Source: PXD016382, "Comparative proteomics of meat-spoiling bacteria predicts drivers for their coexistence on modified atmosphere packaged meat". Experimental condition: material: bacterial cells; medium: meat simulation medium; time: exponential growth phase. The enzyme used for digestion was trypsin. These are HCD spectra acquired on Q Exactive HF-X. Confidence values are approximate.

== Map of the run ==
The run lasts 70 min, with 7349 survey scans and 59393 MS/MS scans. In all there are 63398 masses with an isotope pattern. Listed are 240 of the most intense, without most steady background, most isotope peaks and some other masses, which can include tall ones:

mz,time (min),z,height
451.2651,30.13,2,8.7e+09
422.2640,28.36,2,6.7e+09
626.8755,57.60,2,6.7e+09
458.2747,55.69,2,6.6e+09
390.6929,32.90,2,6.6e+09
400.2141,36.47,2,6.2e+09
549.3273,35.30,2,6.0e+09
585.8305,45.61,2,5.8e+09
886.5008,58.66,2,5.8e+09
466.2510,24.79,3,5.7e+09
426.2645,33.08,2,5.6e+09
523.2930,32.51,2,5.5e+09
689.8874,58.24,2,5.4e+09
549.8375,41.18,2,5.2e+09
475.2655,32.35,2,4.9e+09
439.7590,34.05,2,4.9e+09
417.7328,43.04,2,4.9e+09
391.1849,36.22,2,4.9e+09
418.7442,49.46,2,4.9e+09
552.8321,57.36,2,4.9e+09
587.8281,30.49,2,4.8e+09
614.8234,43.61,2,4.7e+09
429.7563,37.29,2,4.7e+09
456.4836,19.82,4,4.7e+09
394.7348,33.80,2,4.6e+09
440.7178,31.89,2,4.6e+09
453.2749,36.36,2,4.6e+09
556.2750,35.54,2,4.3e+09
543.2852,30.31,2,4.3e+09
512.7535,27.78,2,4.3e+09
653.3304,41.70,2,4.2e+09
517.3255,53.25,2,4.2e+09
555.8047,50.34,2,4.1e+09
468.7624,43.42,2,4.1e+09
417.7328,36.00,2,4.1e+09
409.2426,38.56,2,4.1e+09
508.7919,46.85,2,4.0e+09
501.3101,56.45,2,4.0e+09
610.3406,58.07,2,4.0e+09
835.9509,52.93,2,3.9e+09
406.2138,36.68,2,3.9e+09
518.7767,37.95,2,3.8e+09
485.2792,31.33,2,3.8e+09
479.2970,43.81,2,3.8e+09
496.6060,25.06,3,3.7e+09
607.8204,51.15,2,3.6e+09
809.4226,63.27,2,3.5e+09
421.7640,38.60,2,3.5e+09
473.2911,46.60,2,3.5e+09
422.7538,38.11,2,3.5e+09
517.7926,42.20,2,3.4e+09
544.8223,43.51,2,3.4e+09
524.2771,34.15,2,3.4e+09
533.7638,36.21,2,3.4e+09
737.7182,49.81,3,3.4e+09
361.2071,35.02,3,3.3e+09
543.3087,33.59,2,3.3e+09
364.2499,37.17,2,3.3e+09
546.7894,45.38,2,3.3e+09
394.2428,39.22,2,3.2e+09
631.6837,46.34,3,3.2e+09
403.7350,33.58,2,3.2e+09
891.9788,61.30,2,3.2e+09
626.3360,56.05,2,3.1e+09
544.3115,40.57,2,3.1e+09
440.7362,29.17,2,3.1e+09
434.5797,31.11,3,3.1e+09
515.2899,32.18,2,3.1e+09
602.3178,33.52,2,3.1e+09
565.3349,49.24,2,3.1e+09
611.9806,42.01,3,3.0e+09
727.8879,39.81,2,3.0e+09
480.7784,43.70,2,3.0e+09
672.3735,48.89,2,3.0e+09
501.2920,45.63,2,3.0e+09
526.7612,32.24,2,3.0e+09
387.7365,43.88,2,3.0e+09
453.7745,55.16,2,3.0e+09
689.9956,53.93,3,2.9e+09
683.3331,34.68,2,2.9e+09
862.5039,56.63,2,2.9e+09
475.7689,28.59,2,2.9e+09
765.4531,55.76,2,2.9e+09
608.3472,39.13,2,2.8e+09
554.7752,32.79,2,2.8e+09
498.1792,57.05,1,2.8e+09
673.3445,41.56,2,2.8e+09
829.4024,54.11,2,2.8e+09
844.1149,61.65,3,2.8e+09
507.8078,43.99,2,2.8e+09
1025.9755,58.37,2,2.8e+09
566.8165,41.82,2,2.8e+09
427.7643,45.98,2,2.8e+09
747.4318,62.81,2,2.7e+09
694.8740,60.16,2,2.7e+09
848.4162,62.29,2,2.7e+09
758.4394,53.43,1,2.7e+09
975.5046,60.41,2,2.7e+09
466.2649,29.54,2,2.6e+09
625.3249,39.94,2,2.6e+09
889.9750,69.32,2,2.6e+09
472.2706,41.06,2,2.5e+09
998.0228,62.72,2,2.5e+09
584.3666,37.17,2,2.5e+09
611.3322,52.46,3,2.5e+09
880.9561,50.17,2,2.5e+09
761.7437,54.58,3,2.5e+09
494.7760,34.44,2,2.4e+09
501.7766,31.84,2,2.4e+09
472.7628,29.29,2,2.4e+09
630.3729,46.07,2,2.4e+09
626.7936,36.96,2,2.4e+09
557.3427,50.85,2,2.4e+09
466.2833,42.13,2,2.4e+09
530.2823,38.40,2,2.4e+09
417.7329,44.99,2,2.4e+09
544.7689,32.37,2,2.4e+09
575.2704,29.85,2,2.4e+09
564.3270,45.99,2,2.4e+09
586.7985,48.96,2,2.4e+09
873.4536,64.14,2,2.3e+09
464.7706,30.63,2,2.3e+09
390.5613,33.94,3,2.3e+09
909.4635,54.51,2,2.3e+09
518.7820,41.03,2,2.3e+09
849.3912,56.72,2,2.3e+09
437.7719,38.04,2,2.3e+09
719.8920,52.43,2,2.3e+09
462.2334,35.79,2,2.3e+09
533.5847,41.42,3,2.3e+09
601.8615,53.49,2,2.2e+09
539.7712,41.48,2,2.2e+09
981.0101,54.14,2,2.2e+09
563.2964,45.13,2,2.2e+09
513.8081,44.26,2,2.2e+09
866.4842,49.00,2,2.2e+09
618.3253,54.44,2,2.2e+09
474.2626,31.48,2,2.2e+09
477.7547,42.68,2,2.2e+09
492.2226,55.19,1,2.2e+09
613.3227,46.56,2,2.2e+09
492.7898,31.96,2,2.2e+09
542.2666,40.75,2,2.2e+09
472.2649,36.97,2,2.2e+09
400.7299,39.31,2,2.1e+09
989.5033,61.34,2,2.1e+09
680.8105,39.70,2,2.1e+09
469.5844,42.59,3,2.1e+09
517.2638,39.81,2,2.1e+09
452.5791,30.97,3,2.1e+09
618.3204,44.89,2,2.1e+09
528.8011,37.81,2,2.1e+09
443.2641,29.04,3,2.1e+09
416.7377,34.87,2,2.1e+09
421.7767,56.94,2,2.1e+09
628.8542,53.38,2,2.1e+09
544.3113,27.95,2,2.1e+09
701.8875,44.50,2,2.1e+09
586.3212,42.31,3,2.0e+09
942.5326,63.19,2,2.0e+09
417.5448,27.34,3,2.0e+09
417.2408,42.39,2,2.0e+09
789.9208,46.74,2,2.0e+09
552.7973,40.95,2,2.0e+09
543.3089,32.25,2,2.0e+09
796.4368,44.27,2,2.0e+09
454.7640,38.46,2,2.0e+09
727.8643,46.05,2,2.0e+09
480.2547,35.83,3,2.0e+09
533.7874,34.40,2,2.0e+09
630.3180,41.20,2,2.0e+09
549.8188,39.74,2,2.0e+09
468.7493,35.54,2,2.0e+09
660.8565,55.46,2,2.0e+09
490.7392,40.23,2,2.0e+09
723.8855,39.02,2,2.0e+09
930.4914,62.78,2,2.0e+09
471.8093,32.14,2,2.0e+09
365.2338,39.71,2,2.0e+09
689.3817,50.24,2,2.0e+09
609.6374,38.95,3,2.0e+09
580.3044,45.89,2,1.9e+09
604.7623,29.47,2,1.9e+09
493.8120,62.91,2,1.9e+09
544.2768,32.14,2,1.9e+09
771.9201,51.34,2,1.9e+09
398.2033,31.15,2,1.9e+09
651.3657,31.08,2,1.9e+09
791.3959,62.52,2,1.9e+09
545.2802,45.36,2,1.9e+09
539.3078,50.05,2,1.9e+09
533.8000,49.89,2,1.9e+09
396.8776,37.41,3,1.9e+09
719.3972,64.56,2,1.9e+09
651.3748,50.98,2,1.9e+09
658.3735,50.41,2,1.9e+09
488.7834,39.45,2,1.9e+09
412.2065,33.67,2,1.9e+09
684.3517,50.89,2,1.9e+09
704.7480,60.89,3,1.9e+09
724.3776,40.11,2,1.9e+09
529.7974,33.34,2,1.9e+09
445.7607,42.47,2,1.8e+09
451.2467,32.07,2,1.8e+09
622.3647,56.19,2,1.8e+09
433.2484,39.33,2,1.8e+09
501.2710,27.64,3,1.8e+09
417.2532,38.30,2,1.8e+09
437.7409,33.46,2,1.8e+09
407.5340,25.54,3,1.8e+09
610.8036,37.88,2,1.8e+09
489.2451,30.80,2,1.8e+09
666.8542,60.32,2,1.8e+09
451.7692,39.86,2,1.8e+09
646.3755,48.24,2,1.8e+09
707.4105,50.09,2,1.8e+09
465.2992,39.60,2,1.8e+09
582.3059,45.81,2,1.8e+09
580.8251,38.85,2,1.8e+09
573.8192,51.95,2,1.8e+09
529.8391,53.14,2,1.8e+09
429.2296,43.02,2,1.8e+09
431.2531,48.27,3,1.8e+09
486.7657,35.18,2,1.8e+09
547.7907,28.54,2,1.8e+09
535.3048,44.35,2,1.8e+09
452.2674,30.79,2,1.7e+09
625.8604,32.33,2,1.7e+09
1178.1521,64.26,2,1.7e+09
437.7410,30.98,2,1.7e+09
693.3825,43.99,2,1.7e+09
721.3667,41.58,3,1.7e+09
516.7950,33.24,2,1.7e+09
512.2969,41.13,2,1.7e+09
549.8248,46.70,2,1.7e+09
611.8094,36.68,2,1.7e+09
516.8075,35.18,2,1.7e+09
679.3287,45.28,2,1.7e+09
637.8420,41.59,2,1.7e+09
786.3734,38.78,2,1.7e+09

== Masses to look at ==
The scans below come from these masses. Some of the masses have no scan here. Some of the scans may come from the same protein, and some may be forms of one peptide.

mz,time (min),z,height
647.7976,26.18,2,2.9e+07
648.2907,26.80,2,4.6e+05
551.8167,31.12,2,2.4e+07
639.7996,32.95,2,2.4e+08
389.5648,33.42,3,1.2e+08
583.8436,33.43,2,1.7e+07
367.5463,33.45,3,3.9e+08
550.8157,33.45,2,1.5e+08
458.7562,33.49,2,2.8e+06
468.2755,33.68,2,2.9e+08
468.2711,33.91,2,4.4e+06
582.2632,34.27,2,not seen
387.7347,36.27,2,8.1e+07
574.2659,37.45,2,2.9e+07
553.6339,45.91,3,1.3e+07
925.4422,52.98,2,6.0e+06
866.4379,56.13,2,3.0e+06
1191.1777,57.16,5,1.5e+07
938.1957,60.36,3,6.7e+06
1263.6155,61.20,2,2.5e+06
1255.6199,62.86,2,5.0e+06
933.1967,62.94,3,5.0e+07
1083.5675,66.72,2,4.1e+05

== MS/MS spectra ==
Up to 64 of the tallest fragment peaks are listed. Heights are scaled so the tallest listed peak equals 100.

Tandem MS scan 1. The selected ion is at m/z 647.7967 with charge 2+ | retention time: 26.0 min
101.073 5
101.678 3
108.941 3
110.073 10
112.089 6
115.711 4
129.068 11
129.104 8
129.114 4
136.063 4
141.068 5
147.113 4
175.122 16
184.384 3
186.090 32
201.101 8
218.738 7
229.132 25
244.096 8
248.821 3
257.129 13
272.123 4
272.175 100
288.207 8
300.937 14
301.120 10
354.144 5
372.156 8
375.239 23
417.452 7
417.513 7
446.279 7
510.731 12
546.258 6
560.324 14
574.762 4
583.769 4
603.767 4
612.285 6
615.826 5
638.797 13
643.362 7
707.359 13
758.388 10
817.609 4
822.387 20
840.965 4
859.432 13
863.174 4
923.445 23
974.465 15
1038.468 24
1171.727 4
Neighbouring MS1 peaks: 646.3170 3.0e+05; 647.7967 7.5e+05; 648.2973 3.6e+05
Putative peptide: AGGADTDM[Oxidation]NASLR 0.99
From: Probable transcriptional regulatory protein KIJ12_08415 (KIJ12_08415, A0A9Q3SZD8)
Peak identities:
m/z 175.122: y1
m/z 288.207: y2
m/z 375.239: y3
m/z 446.279: y4
m/z 560.324: y5
m/z 707.359: y6
m/z 822.387: y7
m/z 923.445: y8
m/z 1038.468: y9
m/z 583.769: y11^2
m/z 612.285: y12^2
m/z 129.068: b2
m/z 186.090: b3
m/z 257.129: b4
m/z 372.156: b5
m/z 643.362: y6-CH4SO
m/z 758.388: y7-CH4SO
m/z 974.465: y9-CH4SO
m/z 510.731: y9-H2O^2
m/z 546.258: y10-H2O^2
m/z 574.762: y11-H2O^2
m/z 603.767: y12-NH3^2
m/z 354.144: b5-H2O
m/z 101.073: a2
m/z 229.132: a4
m/z 638.797: precursor-H2O^2
m/z 244.096: internal GAD
m/z 301.120: internal GGAD
m/z 112.089: imm. R-NH3
m/z 129.114: imm. R

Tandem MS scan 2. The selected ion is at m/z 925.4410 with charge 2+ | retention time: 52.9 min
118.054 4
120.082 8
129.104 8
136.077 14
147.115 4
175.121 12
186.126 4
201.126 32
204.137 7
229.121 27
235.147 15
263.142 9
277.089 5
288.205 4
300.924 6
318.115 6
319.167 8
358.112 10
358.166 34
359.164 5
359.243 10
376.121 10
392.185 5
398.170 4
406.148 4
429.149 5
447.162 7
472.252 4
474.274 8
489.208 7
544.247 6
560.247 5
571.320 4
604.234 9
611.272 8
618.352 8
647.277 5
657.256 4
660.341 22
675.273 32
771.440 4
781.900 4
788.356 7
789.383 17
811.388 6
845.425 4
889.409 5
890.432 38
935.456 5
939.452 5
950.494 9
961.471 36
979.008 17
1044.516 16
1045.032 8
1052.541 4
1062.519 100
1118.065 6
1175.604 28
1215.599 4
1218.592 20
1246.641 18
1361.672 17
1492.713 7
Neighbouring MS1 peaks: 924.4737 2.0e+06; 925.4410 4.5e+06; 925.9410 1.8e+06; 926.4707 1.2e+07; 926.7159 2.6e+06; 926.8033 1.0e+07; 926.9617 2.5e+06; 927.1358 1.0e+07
Putative peptide: DIEMDAITATEGEDAIR 0.99
From: PTS cellobiose transporter subunit IIB (C122C_0503, A0A9Q3XTV3)
Peak identities:
m/z 175.121: y1
m/z 288.205: y2
m/z 359.243: y3
m/z 474.274: y4
m/z 660.341: y6
m/z 789.383: y7
m/z 890.432: y8
m/z 961.471: y9
m/z 1062.519: y10
m/z 1175.604: y11
m/z 1246.641: y12
m/z 1361.672: y13
m/z 1492.713: y14
m/z 811.388: y15^2
m/z 229.121: b2
m/z 358.166: b3
m/z 489.208: b4
m/z 604.234: b5
m/z 675.273: b6
m/z 788.356: b7
m/z 889.409: b8
m/z 1044.516: y10-H2O
m/z 201.126: a2
m/z 647.277: a6
m/z 318.115: internal MDA
m/z 358.112: internal EMD-H2O
m/z 376.121: internal EMD
m/z 447.162: internal EMDA

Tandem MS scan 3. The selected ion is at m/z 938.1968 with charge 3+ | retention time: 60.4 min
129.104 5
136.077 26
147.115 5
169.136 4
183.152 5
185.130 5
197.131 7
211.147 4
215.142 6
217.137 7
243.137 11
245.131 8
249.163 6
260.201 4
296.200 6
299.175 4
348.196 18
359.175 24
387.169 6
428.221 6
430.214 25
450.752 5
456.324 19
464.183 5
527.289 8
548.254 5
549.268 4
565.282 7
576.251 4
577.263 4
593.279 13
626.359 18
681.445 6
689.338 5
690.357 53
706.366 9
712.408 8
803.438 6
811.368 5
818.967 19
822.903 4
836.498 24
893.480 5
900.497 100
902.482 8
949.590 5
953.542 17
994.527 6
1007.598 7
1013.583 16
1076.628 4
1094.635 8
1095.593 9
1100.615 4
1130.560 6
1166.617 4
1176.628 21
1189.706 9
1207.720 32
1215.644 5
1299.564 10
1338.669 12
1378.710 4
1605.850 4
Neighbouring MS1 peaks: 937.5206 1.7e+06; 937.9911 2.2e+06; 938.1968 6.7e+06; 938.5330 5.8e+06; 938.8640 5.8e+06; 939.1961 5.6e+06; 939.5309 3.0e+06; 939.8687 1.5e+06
Putative peptide: IGQEVGKPVVSIPFNAYIPIPM[Oxidation]GIEK 0.99
From: PTS cellobiose transporter subunit IIB (C122C_0503, A0A9Q3XTV3)
Peak identities:
m/z 147.115: y1
m/z 690.357: y6
m/z 803.438: y7
m/z 900.497: y8
m/z 450.752: y8^2
m/z 1013.583: y9
m/z 1605.850: y14
m/z 299.175: b3
m/z 428.221: b4
m/z 527.289: b5
m/z 712.408: b7
m/z 1007.598: b10
m/z 1094.635: b11
m/z 1207.720: b12
m/z 818.967: b16^2
m/z 129.104: y1-H2O
m/z 626.359: y6-CH4SO
m/z 836.498: y8-CH4SO
m/z 949.590: y9-CH4SO
m/z 348.196: b7-NH3^2
m/z 1076.628: b11-H2O
m/z 1189.706: b12-H2O
m/z 169.136: internal PV-CO
m/z 183.152: internal IP-CO
m/z 197.131: internal PV
m/z 211.147: internal IP
m/z 215.142: internal IE-CO
m/z 217.137: internal PF-CO
m/z 243.137: internal IE
m/z 245.131: internal PF
m/z 296.200: internal PVV
m/z 359.175: internal PFN
m/z 430.214: internal PFNA
m/z 593.279: internal PFNAY
m/z 706.366: internal PFNAYI
m/z 136.077: imm. Y

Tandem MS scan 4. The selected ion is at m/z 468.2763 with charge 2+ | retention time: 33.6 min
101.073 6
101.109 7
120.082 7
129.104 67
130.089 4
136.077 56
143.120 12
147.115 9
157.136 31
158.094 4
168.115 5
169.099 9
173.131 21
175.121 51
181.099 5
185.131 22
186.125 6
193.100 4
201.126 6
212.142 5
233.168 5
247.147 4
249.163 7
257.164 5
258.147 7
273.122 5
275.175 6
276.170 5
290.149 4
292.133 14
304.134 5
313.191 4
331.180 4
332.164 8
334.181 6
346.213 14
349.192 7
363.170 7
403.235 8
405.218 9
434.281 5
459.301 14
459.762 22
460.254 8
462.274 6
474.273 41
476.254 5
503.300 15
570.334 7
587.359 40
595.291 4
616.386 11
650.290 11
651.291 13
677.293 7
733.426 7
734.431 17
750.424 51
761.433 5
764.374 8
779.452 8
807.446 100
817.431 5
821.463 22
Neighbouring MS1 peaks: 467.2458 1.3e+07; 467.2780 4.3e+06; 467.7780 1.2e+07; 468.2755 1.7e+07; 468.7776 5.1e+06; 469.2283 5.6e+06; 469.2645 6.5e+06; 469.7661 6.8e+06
Putative peptide: KGYLAIDR 0.99
From: Probable transcriptional regulatory protein KIJ12_08415 (KIJ12_08415, A0A9Q3SZD8)
Peak identities:
m/z 175.121: y1
m/z 290.149: y2
m/z 403.235: y3
m/z 474.273: y4
m/z 587.359: y5
m/z 750.424: y6
m/z 807.446: y7
m/z 186.125: b2
m/z 349.192: b3
m/z 462.274: b4
m/z 761.433: b7
m/z 158.094: y1-NH3
m/z 273.122: y2-NH3
m/z 570.334: y5-NH3
m/z 168.115: b2-H2O
m/z 169.099: b2-NH3
m/z 331.180: b3-H2O
m/z 332.164: b3-NH3
m/z 101.109: a1
m/z 434.281: a4
m/z 459.762: precursor-NH3^2
m/z 157.136: internal LA-CO
m/z 185.131: internal LA
m/z 334.181: internal GYL
m/z 405.218: internal GYLA
m/z 136.077: imm. Y

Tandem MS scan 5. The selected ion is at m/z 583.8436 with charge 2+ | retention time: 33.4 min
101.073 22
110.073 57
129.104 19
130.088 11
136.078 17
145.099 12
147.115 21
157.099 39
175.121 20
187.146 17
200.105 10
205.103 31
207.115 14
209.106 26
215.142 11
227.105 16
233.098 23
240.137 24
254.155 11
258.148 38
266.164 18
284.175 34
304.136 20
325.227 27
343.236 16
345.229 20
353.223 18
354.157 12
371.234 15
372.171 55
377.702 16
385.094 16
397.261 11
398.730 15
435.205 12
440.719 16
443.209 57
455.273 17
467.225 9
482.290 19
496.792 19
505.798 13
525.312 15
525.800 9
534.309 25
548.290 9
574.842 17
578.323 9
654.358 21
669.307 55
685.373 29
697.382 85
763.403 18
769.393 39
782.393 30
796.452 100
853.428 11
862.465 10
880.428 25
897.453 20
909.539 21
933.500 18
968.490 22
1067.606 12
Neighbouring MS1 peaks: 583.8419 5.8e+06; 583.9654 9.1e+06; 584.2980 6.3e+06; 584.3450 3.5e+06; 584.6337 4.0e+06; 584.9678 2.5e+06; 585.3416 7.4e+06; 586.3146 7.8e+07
Putative peptide: VGTIVNTHGIR 0.99
From: Ribosome maturation factor RimM (rimM, A0A9Q3T068)
Peak identities:
m/z 175.121: y1
m/z 345.229: y3
m/z 482.290: y4
m/z 697.382: y6
m/z 796.452: y7
m/z 398.730: y7^2
m/z 909.539: y8
m/z 455.273: y8^2
m/z 505.798: y9^2
m/z 1067.606: y10
m/z 534.309: y10^2
m/z 157.099: b2
m/z 258.148: b3
m/z 371.234: b4
m/z 496.792: y9-H2O^2
m/z 525.800: y10-NH3^2
m/z 240.137: b3-H2O
m/z 353.223: b4-H2O
m/z 129.104: a2
m/z 343.236: a4
m/z 574.842: precursor-H2O^2
m/z 110.073: imm. H
Probable co-eluting peptide: AYHAPEIAQDEQLHK, 3+, precursor 583.96. Ions: y1 147.115, y2 284.175, b3 372.171, y3 397.261, b4 443.209, b6 669.307, y6 769.393, b7 782.393, b8 853.428, y7 897.453, y8 968.490

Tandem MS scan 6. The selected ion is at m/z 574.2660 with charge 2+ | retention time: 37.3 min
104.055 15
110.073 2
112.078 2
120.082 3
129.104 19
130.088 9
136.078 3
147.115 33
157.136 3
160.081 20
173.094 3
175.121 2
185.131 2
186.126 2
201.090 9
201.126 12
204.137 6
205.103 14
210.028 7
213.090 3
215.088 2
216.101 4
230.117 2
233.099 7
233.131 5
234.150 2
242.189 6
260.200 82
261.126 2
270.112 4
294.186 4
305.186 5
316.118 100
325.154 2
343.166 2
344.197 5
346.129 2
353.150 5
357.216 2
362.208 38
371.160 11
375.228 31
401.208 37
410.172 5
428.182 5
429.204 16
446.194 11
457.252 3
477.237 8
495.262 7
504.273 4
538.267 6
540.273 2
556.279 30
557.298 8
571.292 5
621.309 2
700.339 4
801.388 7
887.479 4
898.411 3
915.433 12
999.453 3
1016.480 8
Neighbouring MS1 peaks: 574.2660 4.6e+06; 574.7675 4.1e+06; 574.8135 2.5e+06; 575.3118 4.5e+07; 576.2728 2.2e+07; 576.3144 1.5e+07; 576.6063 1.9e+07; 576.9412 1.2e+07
Putative peptide: MTNTENYFK 0.99
From: Ribosome maturation factor RimM (rimM, A0A9Q3T068)
Peak identities:
m/z 147.115: y1
m/z 294.186: y2
m/z 457.252: y3
m/z 571.292: y4
m/z 700.339: y5
m/z 801.388: y6
m/z 915.433: y7
m/z 1016.480: y8
m/z 233.099: b2
m/z 129.104: y1-H2O
m/z 130.088: y1-NH3
m/z 898.411: y7-NH3
m/z 999.453: y8-NH3
m/z 215.088: b2-H2O
m/z 205.103: a2
m/z 104.055: imm. M
m/z 120.082: imm. F
m/z 136.078: imm. Y

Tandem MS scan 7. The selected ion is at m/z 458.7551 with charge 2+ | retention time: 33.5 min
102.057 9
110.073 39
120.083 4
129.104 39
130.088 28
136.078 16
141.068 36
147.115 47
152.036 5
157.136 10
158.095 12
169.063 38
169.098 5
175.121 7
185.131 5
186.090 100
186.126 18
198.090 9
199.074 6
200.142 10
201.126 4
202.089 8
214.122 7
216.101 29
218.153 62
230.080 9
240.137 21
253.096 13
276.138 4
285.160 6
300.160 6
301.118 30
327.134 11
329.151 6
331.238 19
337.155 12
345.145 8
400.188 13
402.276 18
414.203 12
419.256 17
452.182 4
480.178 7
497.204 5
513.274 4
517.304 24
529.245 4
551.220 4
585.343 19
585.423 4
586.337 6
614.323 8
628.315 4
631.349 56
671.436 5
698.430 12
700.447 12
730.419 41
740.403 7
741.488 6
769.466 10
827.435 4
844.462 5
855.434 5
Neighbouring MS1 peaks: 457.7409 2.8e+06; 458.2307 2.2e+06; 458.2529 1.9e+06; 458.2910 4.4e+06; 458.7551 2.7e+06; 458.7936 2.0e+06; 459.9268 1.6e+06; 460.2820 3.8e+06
Putative peptide: HDLYVAAK 0.98
From: Probable transcriptional regulatory protein KIJ12_08415 (KIJ12_08415, A0A9Q3SZD8)
Peak identities:
m/z 147.115: y1
m/z 218.153: y2
m/z 253.096: b2
m/z 529.245: b4
m/z 628.315: b5
m/z 129.104: y1-H2O
m/z 130.088: y1-NH3
m/z 200.142: y2-H2O
m/z 201.126: y2-NH3
m/z 110.073: imm. H
m/z 136.078: imm. Y

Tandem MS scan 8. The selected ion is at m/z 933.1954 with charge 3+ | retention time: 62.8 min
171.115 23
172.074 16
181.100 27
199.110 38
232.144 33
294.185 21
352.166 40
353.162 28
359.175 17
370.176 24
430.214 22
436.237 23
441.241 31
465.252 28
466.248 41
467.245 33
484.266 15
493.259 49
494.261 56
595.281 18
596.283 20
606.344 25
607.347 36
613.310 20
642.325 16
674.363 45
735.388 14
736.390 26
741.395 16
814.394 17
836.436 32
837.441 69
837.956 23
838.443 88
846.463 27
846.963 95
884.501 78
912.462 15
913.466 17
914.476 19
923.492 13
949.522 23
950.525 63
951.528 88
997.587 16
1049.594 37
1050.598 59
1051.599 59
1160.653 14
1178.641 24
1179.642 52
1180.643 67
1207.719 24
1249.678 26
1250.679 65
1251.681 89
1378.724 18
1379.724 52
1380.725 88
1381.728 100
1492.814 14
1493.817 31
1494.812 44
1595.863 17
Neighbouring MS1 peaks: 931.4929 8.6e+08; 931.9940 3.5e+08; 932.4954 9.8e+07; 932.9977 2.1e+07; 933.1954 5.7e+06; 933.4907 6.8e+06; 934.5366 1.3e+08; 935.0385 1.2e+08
Putative peptide: IGQEVGKPVVSIPFNAYIPIPMGIEK at M+1 0.85
From: PTS cellobiose transporter subunit IIB (C122C_0503, A0A9Q3XTV3)
Peak identities:
m/z 674.363: y6
m/z 884.501: y8
m/z 997.587: y9
m/z 1160.653: y10
m/z 1492.814: y13
m/z 171.115: b2
m/z 1207.719: b12
m/z 607.347: y11-H2O^2
m/z 1493.817: y13+i
m/z 1494.812: y13+2i

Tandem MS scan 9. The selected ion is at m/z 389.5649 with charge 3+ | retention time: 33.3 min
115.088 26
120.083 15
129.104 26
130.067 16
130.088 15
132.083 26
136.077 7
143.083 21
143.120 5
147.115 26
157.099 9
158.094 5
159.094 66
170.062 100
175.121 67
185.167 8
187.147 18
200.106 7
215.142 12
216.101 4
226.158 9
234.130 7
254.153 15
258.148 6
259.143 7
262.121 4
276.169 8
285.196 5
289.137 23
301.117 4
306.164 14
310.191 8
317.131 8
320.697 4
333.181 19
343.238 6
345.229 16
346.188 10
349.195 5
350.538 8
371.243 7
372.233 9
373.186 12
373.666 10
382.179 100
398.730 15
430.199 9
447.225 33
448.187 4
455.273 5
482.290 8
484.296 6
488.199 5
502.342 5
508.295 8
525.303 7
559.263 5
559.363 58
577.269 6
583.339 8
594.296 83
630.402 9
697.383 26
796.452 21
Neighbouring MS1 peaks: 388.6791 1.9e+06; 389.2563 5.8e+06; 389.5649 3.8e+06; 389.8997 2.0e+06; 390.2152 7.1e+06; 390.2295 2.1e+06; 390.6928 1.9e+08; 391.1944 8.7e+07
The same neutral mass as scan 5, at another charge and at about the same time. Recurring here: scan 5's b3, y1, y3, y4, y6, y7, y7^2 and y8^2.
Putative peptide: VGTIVNTHGIR 0.99
From: Ribosome maturation factor RimM (rimM, A0A9Q3T068)
Peak identities:
m/z 175.121: y1
m/z 345.229: y3
m/z 482.290: y4
m/z 583.339: y5
m/z 697.383: y6
m/z 349.195: y6^2
m/z 796.452: y7
m/z 398.730: y7^2
m/z 455.273: y8^2
m/z 157.099: b2
m/z 258.148: b3
m/z 158.094: y1-NH3
m/z 525.303: y10-H2O^2
m/z 129.104: a2

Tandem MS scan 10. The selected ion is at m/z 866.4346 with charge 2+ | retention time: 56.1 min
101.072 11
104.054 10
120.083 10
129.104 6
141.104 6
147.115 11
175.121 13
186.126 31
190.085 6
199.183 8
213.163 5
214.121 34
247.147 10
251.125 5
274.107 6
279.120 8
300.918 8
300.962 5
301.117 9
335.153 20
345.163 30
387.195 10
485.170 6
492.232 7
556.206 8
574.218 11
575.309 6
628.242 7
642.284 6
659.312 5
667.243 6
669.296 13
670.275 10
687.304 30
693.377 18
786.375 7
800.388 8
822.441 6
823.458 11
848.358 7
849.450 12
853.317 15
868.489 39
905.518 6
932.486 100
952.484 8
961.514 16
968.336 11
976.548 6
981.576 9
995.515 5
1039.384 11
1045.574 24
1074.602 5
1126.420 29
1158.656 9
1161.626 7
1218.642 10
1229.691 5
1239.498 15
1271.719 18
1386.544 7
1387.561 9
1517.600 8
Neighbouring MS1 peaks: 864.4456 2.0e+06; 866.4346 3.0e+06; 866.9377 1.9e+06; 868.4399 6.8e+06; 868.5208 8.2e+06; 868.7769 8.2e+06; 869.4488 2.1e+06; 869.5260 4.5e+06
Putative peptide: DGQSDALIPM[Oxidation]IDDVVK 0.90
From: Ribosome maturation factor RimM (rimM, A0A9Q3T068)
Peak identities:
m/z 147.115: y1
m/z 575.309: y5
m/z 932.486: y8
m/z 1045.574: y9
m/z 1158.656: y10
m/z 1229.691: y11
m/z 301.117: b3
m/z 574.218: b6
m/z 687.304: b7
m/z 800.388: b8
m/z 129.104: y1-H2O
m/z 868.489: y8-CH4SO
m/z 981.576: y9-CH4SO
m/z 485.170: b5-H2O
m/z 556.206: b6-H2O
m/z 669.296: b7-H2O
m/z 670.275: b7-NH3
m/z 659.312: a7
m/z 274.107: internal SDA
m/z 101.072: imm. Q
m/z 104.054: imm. M

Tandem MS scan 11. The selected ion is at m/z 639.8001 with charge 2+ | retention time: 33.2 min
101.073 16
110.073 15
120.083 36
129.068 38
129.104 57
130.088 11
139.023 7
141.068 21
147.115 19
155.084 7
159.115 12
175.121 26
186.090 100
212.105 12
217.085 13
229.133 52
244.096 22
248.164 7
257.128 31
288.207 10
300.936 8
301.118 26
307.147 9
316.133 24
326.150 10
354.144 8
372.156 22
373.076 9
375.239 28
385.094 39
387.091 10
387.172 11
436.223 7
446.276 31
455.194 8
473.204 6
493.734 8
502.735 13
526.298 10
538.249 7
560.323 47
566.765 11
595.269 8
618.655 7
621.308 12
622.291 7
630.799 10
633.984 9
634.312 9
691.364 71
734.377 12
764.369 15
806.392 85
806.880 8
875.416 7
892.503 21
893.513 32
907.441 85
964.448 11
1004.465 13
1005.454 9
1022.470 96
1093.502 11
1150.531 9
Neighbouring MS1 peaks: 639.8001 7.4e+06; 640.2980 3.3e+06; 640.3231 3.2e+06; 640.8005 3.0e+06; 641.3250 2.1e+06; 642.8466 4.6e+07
Compared with scan 1, this peptide measures about 15.99 Da lighter. Shared peaks include scan 1's b3, b4, b5, y1, y2, y3, y4 and y5. Shifted by that mass: scan 1's y6 to 691.364, y7 to 806.392, y8 to 907.441, y9 to 1022.470.
Putative peptide: AGGADTDMNASLR 0.99
From: Probable transcriptional regulatory protein KIJ12_08415 (KIJ12_08415, A0A9Q3SZD8)
Peak identities:
m/z 175.121: y1
m/z 288.207: y2
m/z 375.239: y3
m/z 446.276: y4
m/z 560.323: y5
m/z 691.364: y6
m/z 806.392: y7
m/z 907.441: y8
m/z 1022.470: y9
m/z 1093.502: y10
m/z 1150.531: y11
m/z 129.068: b2
m/z 186.090: b3
m/z 257.128: b4
m/z 372.156: b5
m/z 473.204: b6
m/z 1004.465: y9-H2O
m/z 502.735: y9-H2O^2
m/z 538.249: y10-H2O^2
m/z 566.765: y11-H2O^2
m/z 595.269: y12-H2O^2
m/z 354.144: b5-H2O
m/z 455.194: b6-H2O
m/z 101.073: a2
m/z 229.133: a4
m/z 630.799: precursor-H2O^2
m/z 217.085: internal DT
m/z 244.096: internal GAD
m/z 301.118: internal GGAD

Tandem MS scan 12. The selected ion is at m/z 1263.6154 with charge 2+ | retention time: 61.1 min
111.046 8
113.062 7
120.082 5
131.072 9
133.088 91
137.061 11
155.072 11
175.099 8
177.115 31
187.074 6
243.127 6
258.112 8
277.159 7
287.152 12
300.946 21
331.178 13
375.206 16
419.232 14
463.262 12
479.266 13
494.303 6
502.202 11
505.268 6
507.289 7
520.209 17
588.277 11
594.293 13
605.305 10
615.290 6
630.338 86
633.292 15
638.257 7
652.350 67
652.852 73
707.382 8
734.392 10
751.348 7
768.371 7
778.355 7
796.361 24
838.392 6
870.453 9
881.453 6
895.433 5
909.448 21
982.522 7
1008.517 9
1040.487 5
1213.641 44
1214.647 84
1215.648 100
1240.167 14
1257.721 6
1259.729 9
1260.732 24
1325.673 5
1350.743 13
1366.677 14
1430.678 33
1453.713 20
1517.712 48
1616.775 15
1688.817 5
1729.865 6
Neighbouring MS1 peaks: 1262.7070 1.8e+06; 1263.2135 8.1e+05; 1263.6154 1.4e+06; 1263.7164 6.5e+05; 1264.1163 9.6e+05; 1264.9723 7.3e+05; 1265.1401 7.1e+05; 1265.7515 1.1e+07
Putative peptide: AGEFDLYLVSPQTSM[Oxidation]YLDGFQK at M+1 0.98
From: PTS cellobiose transporter subunit IIB (C122C_0503, A0A9Q3XTV3)
Peak identities:
m/z 479.266: y4
m/z 594.293: y5
m/z 707.382: y6
m/z 870.453: y7
m/z 1430.678: y12
m/z 1517.712: y13
m/z 1616.775: y14
m/z 1729.865: y15
m/z 258.112: b3
m/z 520.209: b5
m/z 633.292: b6
m/z 796.361: b7
m/z 909.448: b8
m/z 1008.517: b9
m/z 1366.677: y12-CH4SO
m/z 1453.713: y13-CH4SO
m/z 502.202: b5-H2O
m/z 615.290: b6-H2O
m/z 778.355: b7-H2O
m/z 881.453: a8
m/z 463.262: internal YLVS
m/z 505.268: internal DLYL
m/z 120.082: imm. F

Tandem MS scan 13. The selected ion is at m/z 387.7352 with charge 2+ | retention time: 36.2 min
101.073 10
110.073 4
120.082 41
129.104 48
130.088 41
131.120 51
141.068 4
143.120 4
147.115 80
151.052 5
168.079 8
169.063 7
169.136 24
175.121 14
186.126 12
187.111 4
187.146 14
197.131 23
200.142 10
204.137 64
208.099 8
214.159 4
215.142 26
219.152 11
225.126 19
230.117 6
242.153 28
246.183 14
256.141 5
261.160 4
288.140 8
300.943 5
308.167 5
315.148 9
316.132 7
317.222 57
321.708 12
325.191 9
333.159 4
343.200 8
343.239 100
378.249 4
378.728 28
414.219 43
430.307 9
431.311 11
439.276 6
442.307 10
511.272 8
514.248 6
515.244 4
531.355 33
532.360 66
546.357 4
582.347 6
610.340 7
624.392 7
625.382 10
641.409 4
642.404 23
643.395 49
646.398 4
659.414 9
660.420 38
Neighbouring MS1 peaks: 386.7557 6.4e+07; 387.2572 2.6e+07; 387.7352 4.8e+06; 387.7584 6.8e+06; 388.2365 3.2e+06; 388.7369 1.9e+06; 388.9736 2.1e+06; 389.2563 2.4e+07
Putative peptide: QGFVPVK 0.99
From: Ribosome maturation factor RimM (rimM, A0A9Q3T068)
Peak identities:
m/z 147.115: y1
m/z 246.183: y2
m/z 343.239: y3
m/z 442.307: y4
m/z 646.398: y6
m/z 333.159: b3
m/z 129.104: y1-H2O
m/z 130.088: y1-NH3
m/z 168.079: b2-H2O
m/z 169.063: b2-NH3
m/z 315.148: b3-H2O
m/z 316.132: b3-NH3
m/z 414.219: b4-H2O
m/z 511.272: b5-H2O
m/z 610.340: b6-H2O
m/z 101.073: a1
m/z 378.728: precursor-H2O^2
m/z 120.082: imm. F

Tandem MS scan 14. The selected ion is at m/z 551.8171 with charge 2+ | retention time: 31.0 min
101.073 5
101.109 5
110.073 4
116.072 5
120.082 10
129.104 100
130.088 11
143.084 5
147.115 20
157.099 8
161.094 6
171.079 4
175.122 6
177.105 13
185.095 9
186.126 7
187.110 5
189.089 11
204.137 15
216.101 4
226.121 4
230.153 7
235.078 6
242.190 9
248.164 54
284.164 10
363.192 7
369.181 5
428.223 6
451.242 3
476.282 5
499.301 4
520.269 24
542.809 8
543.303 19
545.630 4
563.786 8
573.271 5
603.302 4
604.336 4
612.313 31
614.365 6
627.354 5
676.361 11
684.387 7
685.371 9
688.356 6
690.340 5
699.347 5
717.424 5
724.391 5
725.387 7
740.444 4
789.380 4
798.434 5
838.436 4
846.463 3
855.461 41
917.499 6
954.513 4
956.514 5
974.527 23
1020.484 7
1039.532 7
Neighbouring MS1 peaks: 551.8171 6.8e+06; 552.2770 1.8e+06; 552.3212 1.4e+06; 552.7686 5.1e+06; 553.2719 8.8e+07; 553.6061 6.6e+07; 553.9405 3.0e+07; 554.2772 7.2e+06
Putative peptide: KGAELQIDTK 0.99
From: Ribosome maturation factor RimM (rimM, A0A9Q3T068)
Peak identities:
m/z 147.115: y1
m/z 248.164: y2
m/z 363.192: y3
m/z 476.282: y4
m/z 604.336: y5
m/z 717.424: y6
m/z 846.463: y7
m/z 917.499: y8
m/z 974.527: y9
m/z 186.126: b2
m/z 627.354: b6
m/z 740.444: b7
m/z 855.461: b8
m/z 956.514: b9
m/z 129.104: y1-H2O
m/z 130.088: y1-NH3
m/z 230.153: y2-H2O
m/z 369.181: b4-NH3
m/z 838.436: b8-NH3
m/z 101.109: a1
m/z 542.809: precursor-H2O^2
m/z 543.303: precursor-NH3^2
m/z 101.073: imm. Q

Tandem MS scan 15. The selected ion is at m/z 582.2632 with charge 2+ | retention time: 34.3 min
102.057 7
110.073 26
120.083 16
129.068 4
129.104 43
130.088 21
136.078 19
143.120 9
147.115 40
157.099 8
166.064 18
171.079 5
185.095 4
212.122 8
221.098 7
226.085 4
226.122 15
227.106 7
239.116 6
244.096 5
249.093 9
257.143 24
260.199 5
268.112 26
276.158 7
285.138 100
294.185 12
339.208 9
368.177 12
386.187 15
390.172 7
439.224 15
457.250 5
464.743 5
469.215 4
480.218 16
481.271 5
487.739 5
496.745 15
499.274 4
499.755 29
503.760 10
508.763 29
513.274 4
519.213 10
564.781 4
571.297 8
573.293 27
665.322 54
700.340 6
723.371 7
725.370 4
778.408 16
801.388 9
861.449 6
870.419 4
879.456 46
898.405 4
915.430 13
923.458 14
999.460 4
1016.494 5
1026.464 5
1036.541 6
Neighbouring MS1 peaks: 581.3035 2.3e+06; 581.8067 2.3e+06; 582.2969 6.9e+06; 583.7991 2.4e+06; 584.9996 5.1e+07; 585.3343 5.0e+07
Against scan 6, this peptide measures about 15.99 Da heavier. Recurring here: scan 6's y1, y2, y3, y4, y5, y6 and y7. Shifted by that mass: that scan's b2 to 249.093.
Putative peptide: M[Oxidation]TNTENYFK 0.99
From: Ribosome maturation factor RimM (rimM, A0A9Q3T068)
Peak identities:
m/z 147.115: y1
m/z 294.185: y2
m/z 457.250: y3
m/z 571.297: y4
m/z 700.340: y5
m/z 801.388: y6
m/z 915.430: y7
m/z 249.093: b2
m/z 129.104: y1-H2O
m/z 130.088: y1-NH3
m/z 898.405: y7-NH3
m/z 999.460: y8-NH3
m/z 185.095: b2-CH4SO
m/z 221.098: a2
m/z 102.057: imm. E
m/z 120.083: imm. F
m/z 136.078: imm. Y

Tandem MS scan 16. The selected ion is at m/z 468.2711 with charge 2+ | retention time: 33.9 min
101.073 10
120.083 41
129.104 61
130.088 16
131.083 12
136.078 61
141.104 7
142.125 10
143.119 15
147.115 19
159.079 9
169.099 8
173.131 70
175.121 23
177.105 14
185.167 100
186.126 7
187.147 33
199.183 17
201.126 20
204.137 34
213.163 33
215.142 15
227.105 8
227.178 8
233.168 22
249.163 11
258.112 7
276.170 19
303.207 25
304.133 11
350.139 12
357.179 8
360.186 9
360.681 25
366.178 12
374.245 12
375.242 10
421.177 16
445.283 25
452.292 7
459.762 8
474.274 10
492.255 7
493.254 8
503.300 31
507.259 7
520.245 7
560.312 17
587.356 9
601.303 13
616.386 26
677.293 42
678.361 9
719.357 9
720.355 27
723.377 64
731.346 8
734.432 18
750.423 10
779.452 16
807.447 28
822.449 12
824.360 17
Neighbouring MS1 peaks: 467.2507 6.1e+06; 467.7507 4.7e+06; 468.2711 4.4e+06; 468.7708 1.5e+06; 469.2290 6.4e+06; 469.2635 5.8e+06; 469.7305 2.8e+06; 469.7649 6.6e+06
Same precursor as scan 4 and at about the same time. Recurring here: that scan's b2, y1, y4, y5, y6 and y7.
Putative peptide: KGYLAIDR 0.90
From: Probable transcriptional regulatory protein KIJ12_08415 (KIJ12_08415, A0A9Q3SZD8)
Peak identities:
m/z 175.121: y1
m/z 474.274: y4
m/z 587.356: y5
m/z 750.423: y6
m/z 807.447: y7
m/z 186.126: b2
m/z 169.099: b2-NH3
m/z 459.762: precursor-NH3^2
m/z 136.078: imm. Y

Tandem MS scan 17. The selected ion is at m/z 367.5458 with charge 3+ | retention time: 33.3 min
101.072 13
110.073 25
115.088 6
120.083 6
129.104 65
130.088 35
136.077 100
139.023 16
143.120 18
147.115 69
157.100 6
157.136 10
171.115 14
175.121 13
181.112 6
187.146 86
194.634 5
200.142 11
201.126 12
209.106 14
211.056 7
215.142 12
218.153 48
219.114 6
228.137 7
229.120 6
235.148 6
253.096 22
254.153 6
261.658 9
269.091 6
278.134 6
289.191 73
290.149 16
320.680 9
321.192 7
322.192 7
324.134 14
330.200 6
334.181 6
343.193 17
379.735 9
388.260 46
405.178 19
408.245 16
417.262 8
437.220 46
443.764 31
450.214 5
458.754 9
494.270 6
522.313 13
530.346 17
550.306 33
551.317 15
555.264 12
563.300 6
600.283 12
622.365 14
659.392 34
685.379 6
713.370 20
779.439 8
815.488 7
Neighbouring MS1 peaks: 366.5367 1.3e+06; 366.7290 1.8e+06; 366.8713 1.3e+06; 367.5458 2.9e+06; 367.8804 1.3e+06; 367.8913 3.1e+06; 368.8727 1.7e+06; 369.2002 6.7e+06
Compared with scan 7, this peptide measures about 184.12 Da heavier. Shared peaks include that scan's y1 and y2. Moved by the same mass: scan 7's b2 to 437.220 (b4 here), b4 to 713.370 (b6 here).
Putative peptide: LAHDLYVAAK 0.99
From: Probable transcriptional regulatory protein KIJ12_08415 (KIJ12_08415, A0A9Q3SZD8)
Peak identities:
m/z 147.115: y1
m/z 218.153: y2
m/z 289.191: y3
m/z 388.260: y4
m/z 194.634: y4^2
m/z 779.439: y7
m/z 458.754: y8^2
m/z 494.270: y9^2
m/z 322.192: b3
m/z 437.220: b4
m/z 219.114: b4^2
m/z 550.306: b5
m/z 713.370: b6
m/z 129.104: y1-H2O
m/z 130.088: y1-NH3
m/z 200.142: y2-H2O
m/z 201.126: y2-NH3
m/z 157.136: a2
m/z 522.313: a5
m/z 685.379: a6
m/z 143.120: internal VA-CO
m/z 171.115: internal VA
m/z 181.112: internal AH-CO
m/z 209.106: internal AH
m/z 229.120: internal DL
m/z 253.096: internal HD
m/z 324.134: internal AHD
m/z 334.181: internal YVA
m/z 110.073: imm. H
m/z 136.077: imm. Y

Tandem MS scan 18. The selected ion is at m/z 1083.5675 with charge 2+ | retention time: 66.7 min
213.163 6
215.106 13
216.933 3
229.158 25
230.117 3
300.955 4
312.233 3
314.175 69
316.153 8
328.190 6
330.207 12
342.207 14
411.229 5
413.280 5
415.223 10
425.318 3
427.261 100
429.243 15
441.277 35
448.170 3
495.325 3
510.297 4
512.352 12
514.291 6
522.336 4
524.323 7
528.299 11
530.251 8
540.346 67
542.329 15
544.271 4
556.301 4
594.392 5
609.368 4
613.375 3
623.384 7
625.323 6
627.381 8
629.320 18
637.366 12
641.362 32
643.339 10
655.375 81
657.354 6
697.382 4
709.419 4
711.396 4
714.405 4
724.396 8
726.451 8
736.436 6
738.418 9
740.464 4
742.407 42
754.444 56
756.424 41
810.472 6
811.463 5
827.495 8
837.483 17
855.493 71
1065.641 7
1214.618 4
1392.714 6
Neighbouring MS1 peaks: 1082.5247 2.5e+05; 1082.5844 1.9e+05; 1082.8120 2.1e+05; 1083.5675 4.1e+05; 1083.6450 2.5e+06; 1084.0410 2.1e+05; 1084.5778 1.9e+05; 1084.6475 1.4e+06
Putative peptide: no confident match

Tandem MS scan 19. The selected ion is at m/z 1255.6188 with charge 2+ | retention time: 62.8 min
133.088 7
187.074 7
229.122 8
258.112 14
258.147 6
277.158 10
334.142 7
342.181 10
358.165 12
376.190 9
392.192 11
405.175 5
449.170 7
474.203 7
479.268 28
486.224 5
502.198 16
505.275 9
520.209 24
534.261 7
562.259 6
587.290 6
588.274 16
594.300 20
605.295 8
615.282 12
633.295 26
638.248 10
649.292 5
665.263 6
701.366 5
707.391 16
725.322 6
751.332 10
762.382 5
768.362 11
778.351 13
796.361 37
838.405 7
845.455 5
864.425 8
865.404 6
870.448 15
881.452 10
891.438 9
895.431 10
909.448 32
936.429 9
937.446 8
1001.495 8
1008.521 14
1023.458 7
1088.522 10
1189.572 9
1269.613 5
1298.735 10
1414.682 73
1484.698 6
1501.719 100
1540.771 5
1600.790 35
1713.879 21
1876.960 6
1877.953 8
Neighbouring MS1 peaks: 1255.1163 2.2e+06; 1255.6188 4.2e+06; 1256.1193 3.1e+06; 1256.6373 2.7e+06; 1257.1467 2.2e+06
Putative peptide: AGEFDLYLVSPQTSMYLDGFQK at M+1 0.99
From: PTS cellobiose transporter subunit IIB (C122C_0503, A0A9Q3XTV3)
Peak identities:
m/z 479.268: y4
m/z 594.300: y5
m/z 870.448: y7
m/z 1001.495: y8
m/z 1088.522: y9
m/z 1189.572: y10
m/z 1414.682: y12
m/z 1501.719: y13
m/z 1600.790: y14
m/z 1713.879: y15
m/z 258.112: b3
m/z 520.209: b5
m/z 633.295: b6
m/z 796.361: b7
m/z 909.448: b8
m/z 1008.521: b9
m/z 258.147: y2-NH3
m/z 1484.698: y13-NH3
m/z 502.198: b5-H2O
m/z 615.282: b6-H2O
m/z 778.351: b7-H2O
m/z 891.438: b8-H2O
m/z 768.362: a7
m/z 881.452: a8
m/z 187.074: internal GE
m/z 229.122: internal DL
m/z 277.158: internal LY
m/z 334.142: internal GEF
m/z 376.190: internal FDL
m/z 449.170: internal GEFD
m/z 505.275: internal DLYL

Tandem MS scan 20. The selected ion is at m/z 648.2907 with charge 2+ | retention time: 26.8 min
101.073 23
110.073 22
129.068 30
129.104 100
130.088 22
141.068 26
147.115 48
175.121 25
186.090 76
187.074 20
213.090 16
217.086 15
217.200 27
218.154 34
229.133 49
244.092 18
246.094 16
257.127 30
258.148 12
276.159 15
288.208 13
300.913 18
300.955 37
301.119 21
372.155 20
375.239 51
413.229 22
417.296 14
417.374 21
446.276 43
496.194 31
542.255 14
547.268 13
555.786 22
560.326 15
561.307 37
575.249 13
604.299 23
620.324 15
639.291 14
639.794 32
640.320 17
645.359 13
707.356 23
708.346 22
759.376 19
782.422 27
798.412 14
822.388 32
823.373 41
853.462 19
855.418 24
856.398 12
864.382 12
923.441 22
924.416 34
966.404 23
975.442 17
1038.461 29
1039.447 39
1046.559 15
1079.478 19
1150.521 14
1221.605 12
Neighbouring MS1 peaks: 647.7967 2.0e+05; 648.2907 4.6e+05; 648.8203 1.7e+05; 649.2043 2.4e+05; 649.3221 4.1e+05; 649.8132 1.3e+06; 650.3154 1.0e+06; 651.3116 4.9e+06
Relative to scan 1, the neutral mass is about 0.99 Da heavier. The peaks in common include scan 1's b2, b3, b4, b5, y1, y2, y3 and y4. Shifted by that mass: that scan's y5 to 561.307, y6 to 708.346, y7 to 823.373, y8 to 924.416, y9 to 1039.447.
Putative peptide: AGGADTDM[Oxidation]N[Deamidated]ASLR 0.98
From: Probable transcriptional regulatory protein KIJ12_08415 (KIJ12_08415, A0A9Q3SZD8)
Peak identities:
m/z 175.121: y1
m/z 288.208: y2
m/z 375.239: y3
m/z 446.276: y4
m/z 561.307: y5
m/z 708.346: y6
m/z 823.373: y7
m/z 924.416: y8
m/z 1039.447: y9
m/z 129.068: b2
m/z 186.090: b3
m/z 257.127: b4
m/z 372.155: b5
m/z 759.376: y7-CH4SO
m/z 575.249: y11-H2O^2
m/z 101.073: a2
m/z 229.133: a4
m/z 639.291: precursor-H2O^2
m/z 301.119: internal GGAD

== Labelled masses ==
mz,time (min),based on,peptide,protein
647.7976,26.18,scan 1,AGGADTDM[Oxidation]NASLR,Probable transcriptional regulatory protein KIJ12_08415 (A0A9Q3SZD8)
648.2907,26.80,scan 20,AGGADTDM[Oxidation]N[Deamidated]ASLR,Probable transcriptional regulatory protein KIJ12_08415 (A0A9Q3SZD8)
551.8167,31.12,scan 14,KGAELQIDTK,rimM
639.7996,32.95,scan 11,AGGADTDMNASLR,Probable transcriptional regulatory protein KIJ12_08415 (A0A9Q3SZD8)
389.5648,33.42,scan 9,VGTIVNTHGIR,rimM
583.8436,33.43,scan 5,VGTIVNTHGIR,rimM
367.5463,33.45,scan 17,LAHDLYVAAK,Probable transcriptional regulatory protein KIJ12_08415 (A0A9Q3SZD8)
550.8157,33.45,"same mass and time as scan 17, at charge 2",LAHDLYVAAK,Probable transcriptional regulatory protein KIJ12_08415 (A0A9Q3SZD8)
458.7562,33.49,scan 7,HDLYVAAK,Probable transcriptional regulatory protein KIJ12_08415 (A0A9Q3SZD8)
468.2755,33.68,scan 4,KGYLAIDR,Probable transcriptional regulatory protein KIJ12_08415 (A0A9Q3SZD8)
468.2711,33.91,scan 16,KGYLAIDR,Probable transcriptional regulatory protein KIJ12_08415 (A0A9Q3SZD8)
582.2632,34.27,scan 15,M[Oxidation]TNTENYFK,rimM
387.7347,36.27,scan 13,QGFVPVK,rimM
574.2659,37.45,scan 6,MTNTENYFK,rimM
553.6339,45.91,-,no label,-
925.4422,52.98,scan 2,DIEMDAITATEGEDAIR,PTS cellobiose transporter subunit IIB (A0A9Q3XTV3)
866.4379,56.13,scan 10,DGQSDALIPM[Oxidation]IDDVVK,rimM
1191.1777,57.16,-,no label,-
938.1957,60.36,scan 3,IGQEVGKPVVSIPFNAYIPIPM[Oxidation]GIEK,PTS cellobiose transporter subunit IIB (A0A9Q3XTV3)
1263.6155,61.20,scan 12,AGEFDLYLVSPQTSM[Oxidation]YLDGFQK at M+1,PTS cellobiose transporter subunit IIB (A0A9Q3XTV3)
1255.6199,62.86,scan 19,AGEFDLYLVSPQTSMYLDGFQK at M+1,PTS cellobiose transporter subunit IIB (A0A9Q3XTV3)
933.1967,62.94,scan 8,IGQEVGKPVVSIPFNAYIPIPMGIEK at M+1,PTS cellobiose transporter subunit IIB (A0A9Q3XTV3)
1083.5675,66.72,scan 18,no label,-

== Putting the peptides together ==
- Scans 1, 4, 7, 11, 16, 17 and 20: 4 peptides of Probable transcriptional regulatory protein KIJ12_08415 (KIJ12_08415, A0A9Q3SZD8). These scans cover residues 28-50 and 136-143 of its 240 residues.
- Scans 2, 3, 8, 12 and 19: 3 peptides of PTS cellobiose transporter subunit IIB (C122C_0503, A0A9Q3XTV3). These scans cover residues 31-95 of its 104 residues.
- Scans 5, 6, 9, 10, 13, 14 and 15: 5 peptides of Ribosome maturation factor RimM (rimM, A0A9Q3T068). These scans cover residues 1-20, 38-54 and 139-154 of its 173 residues.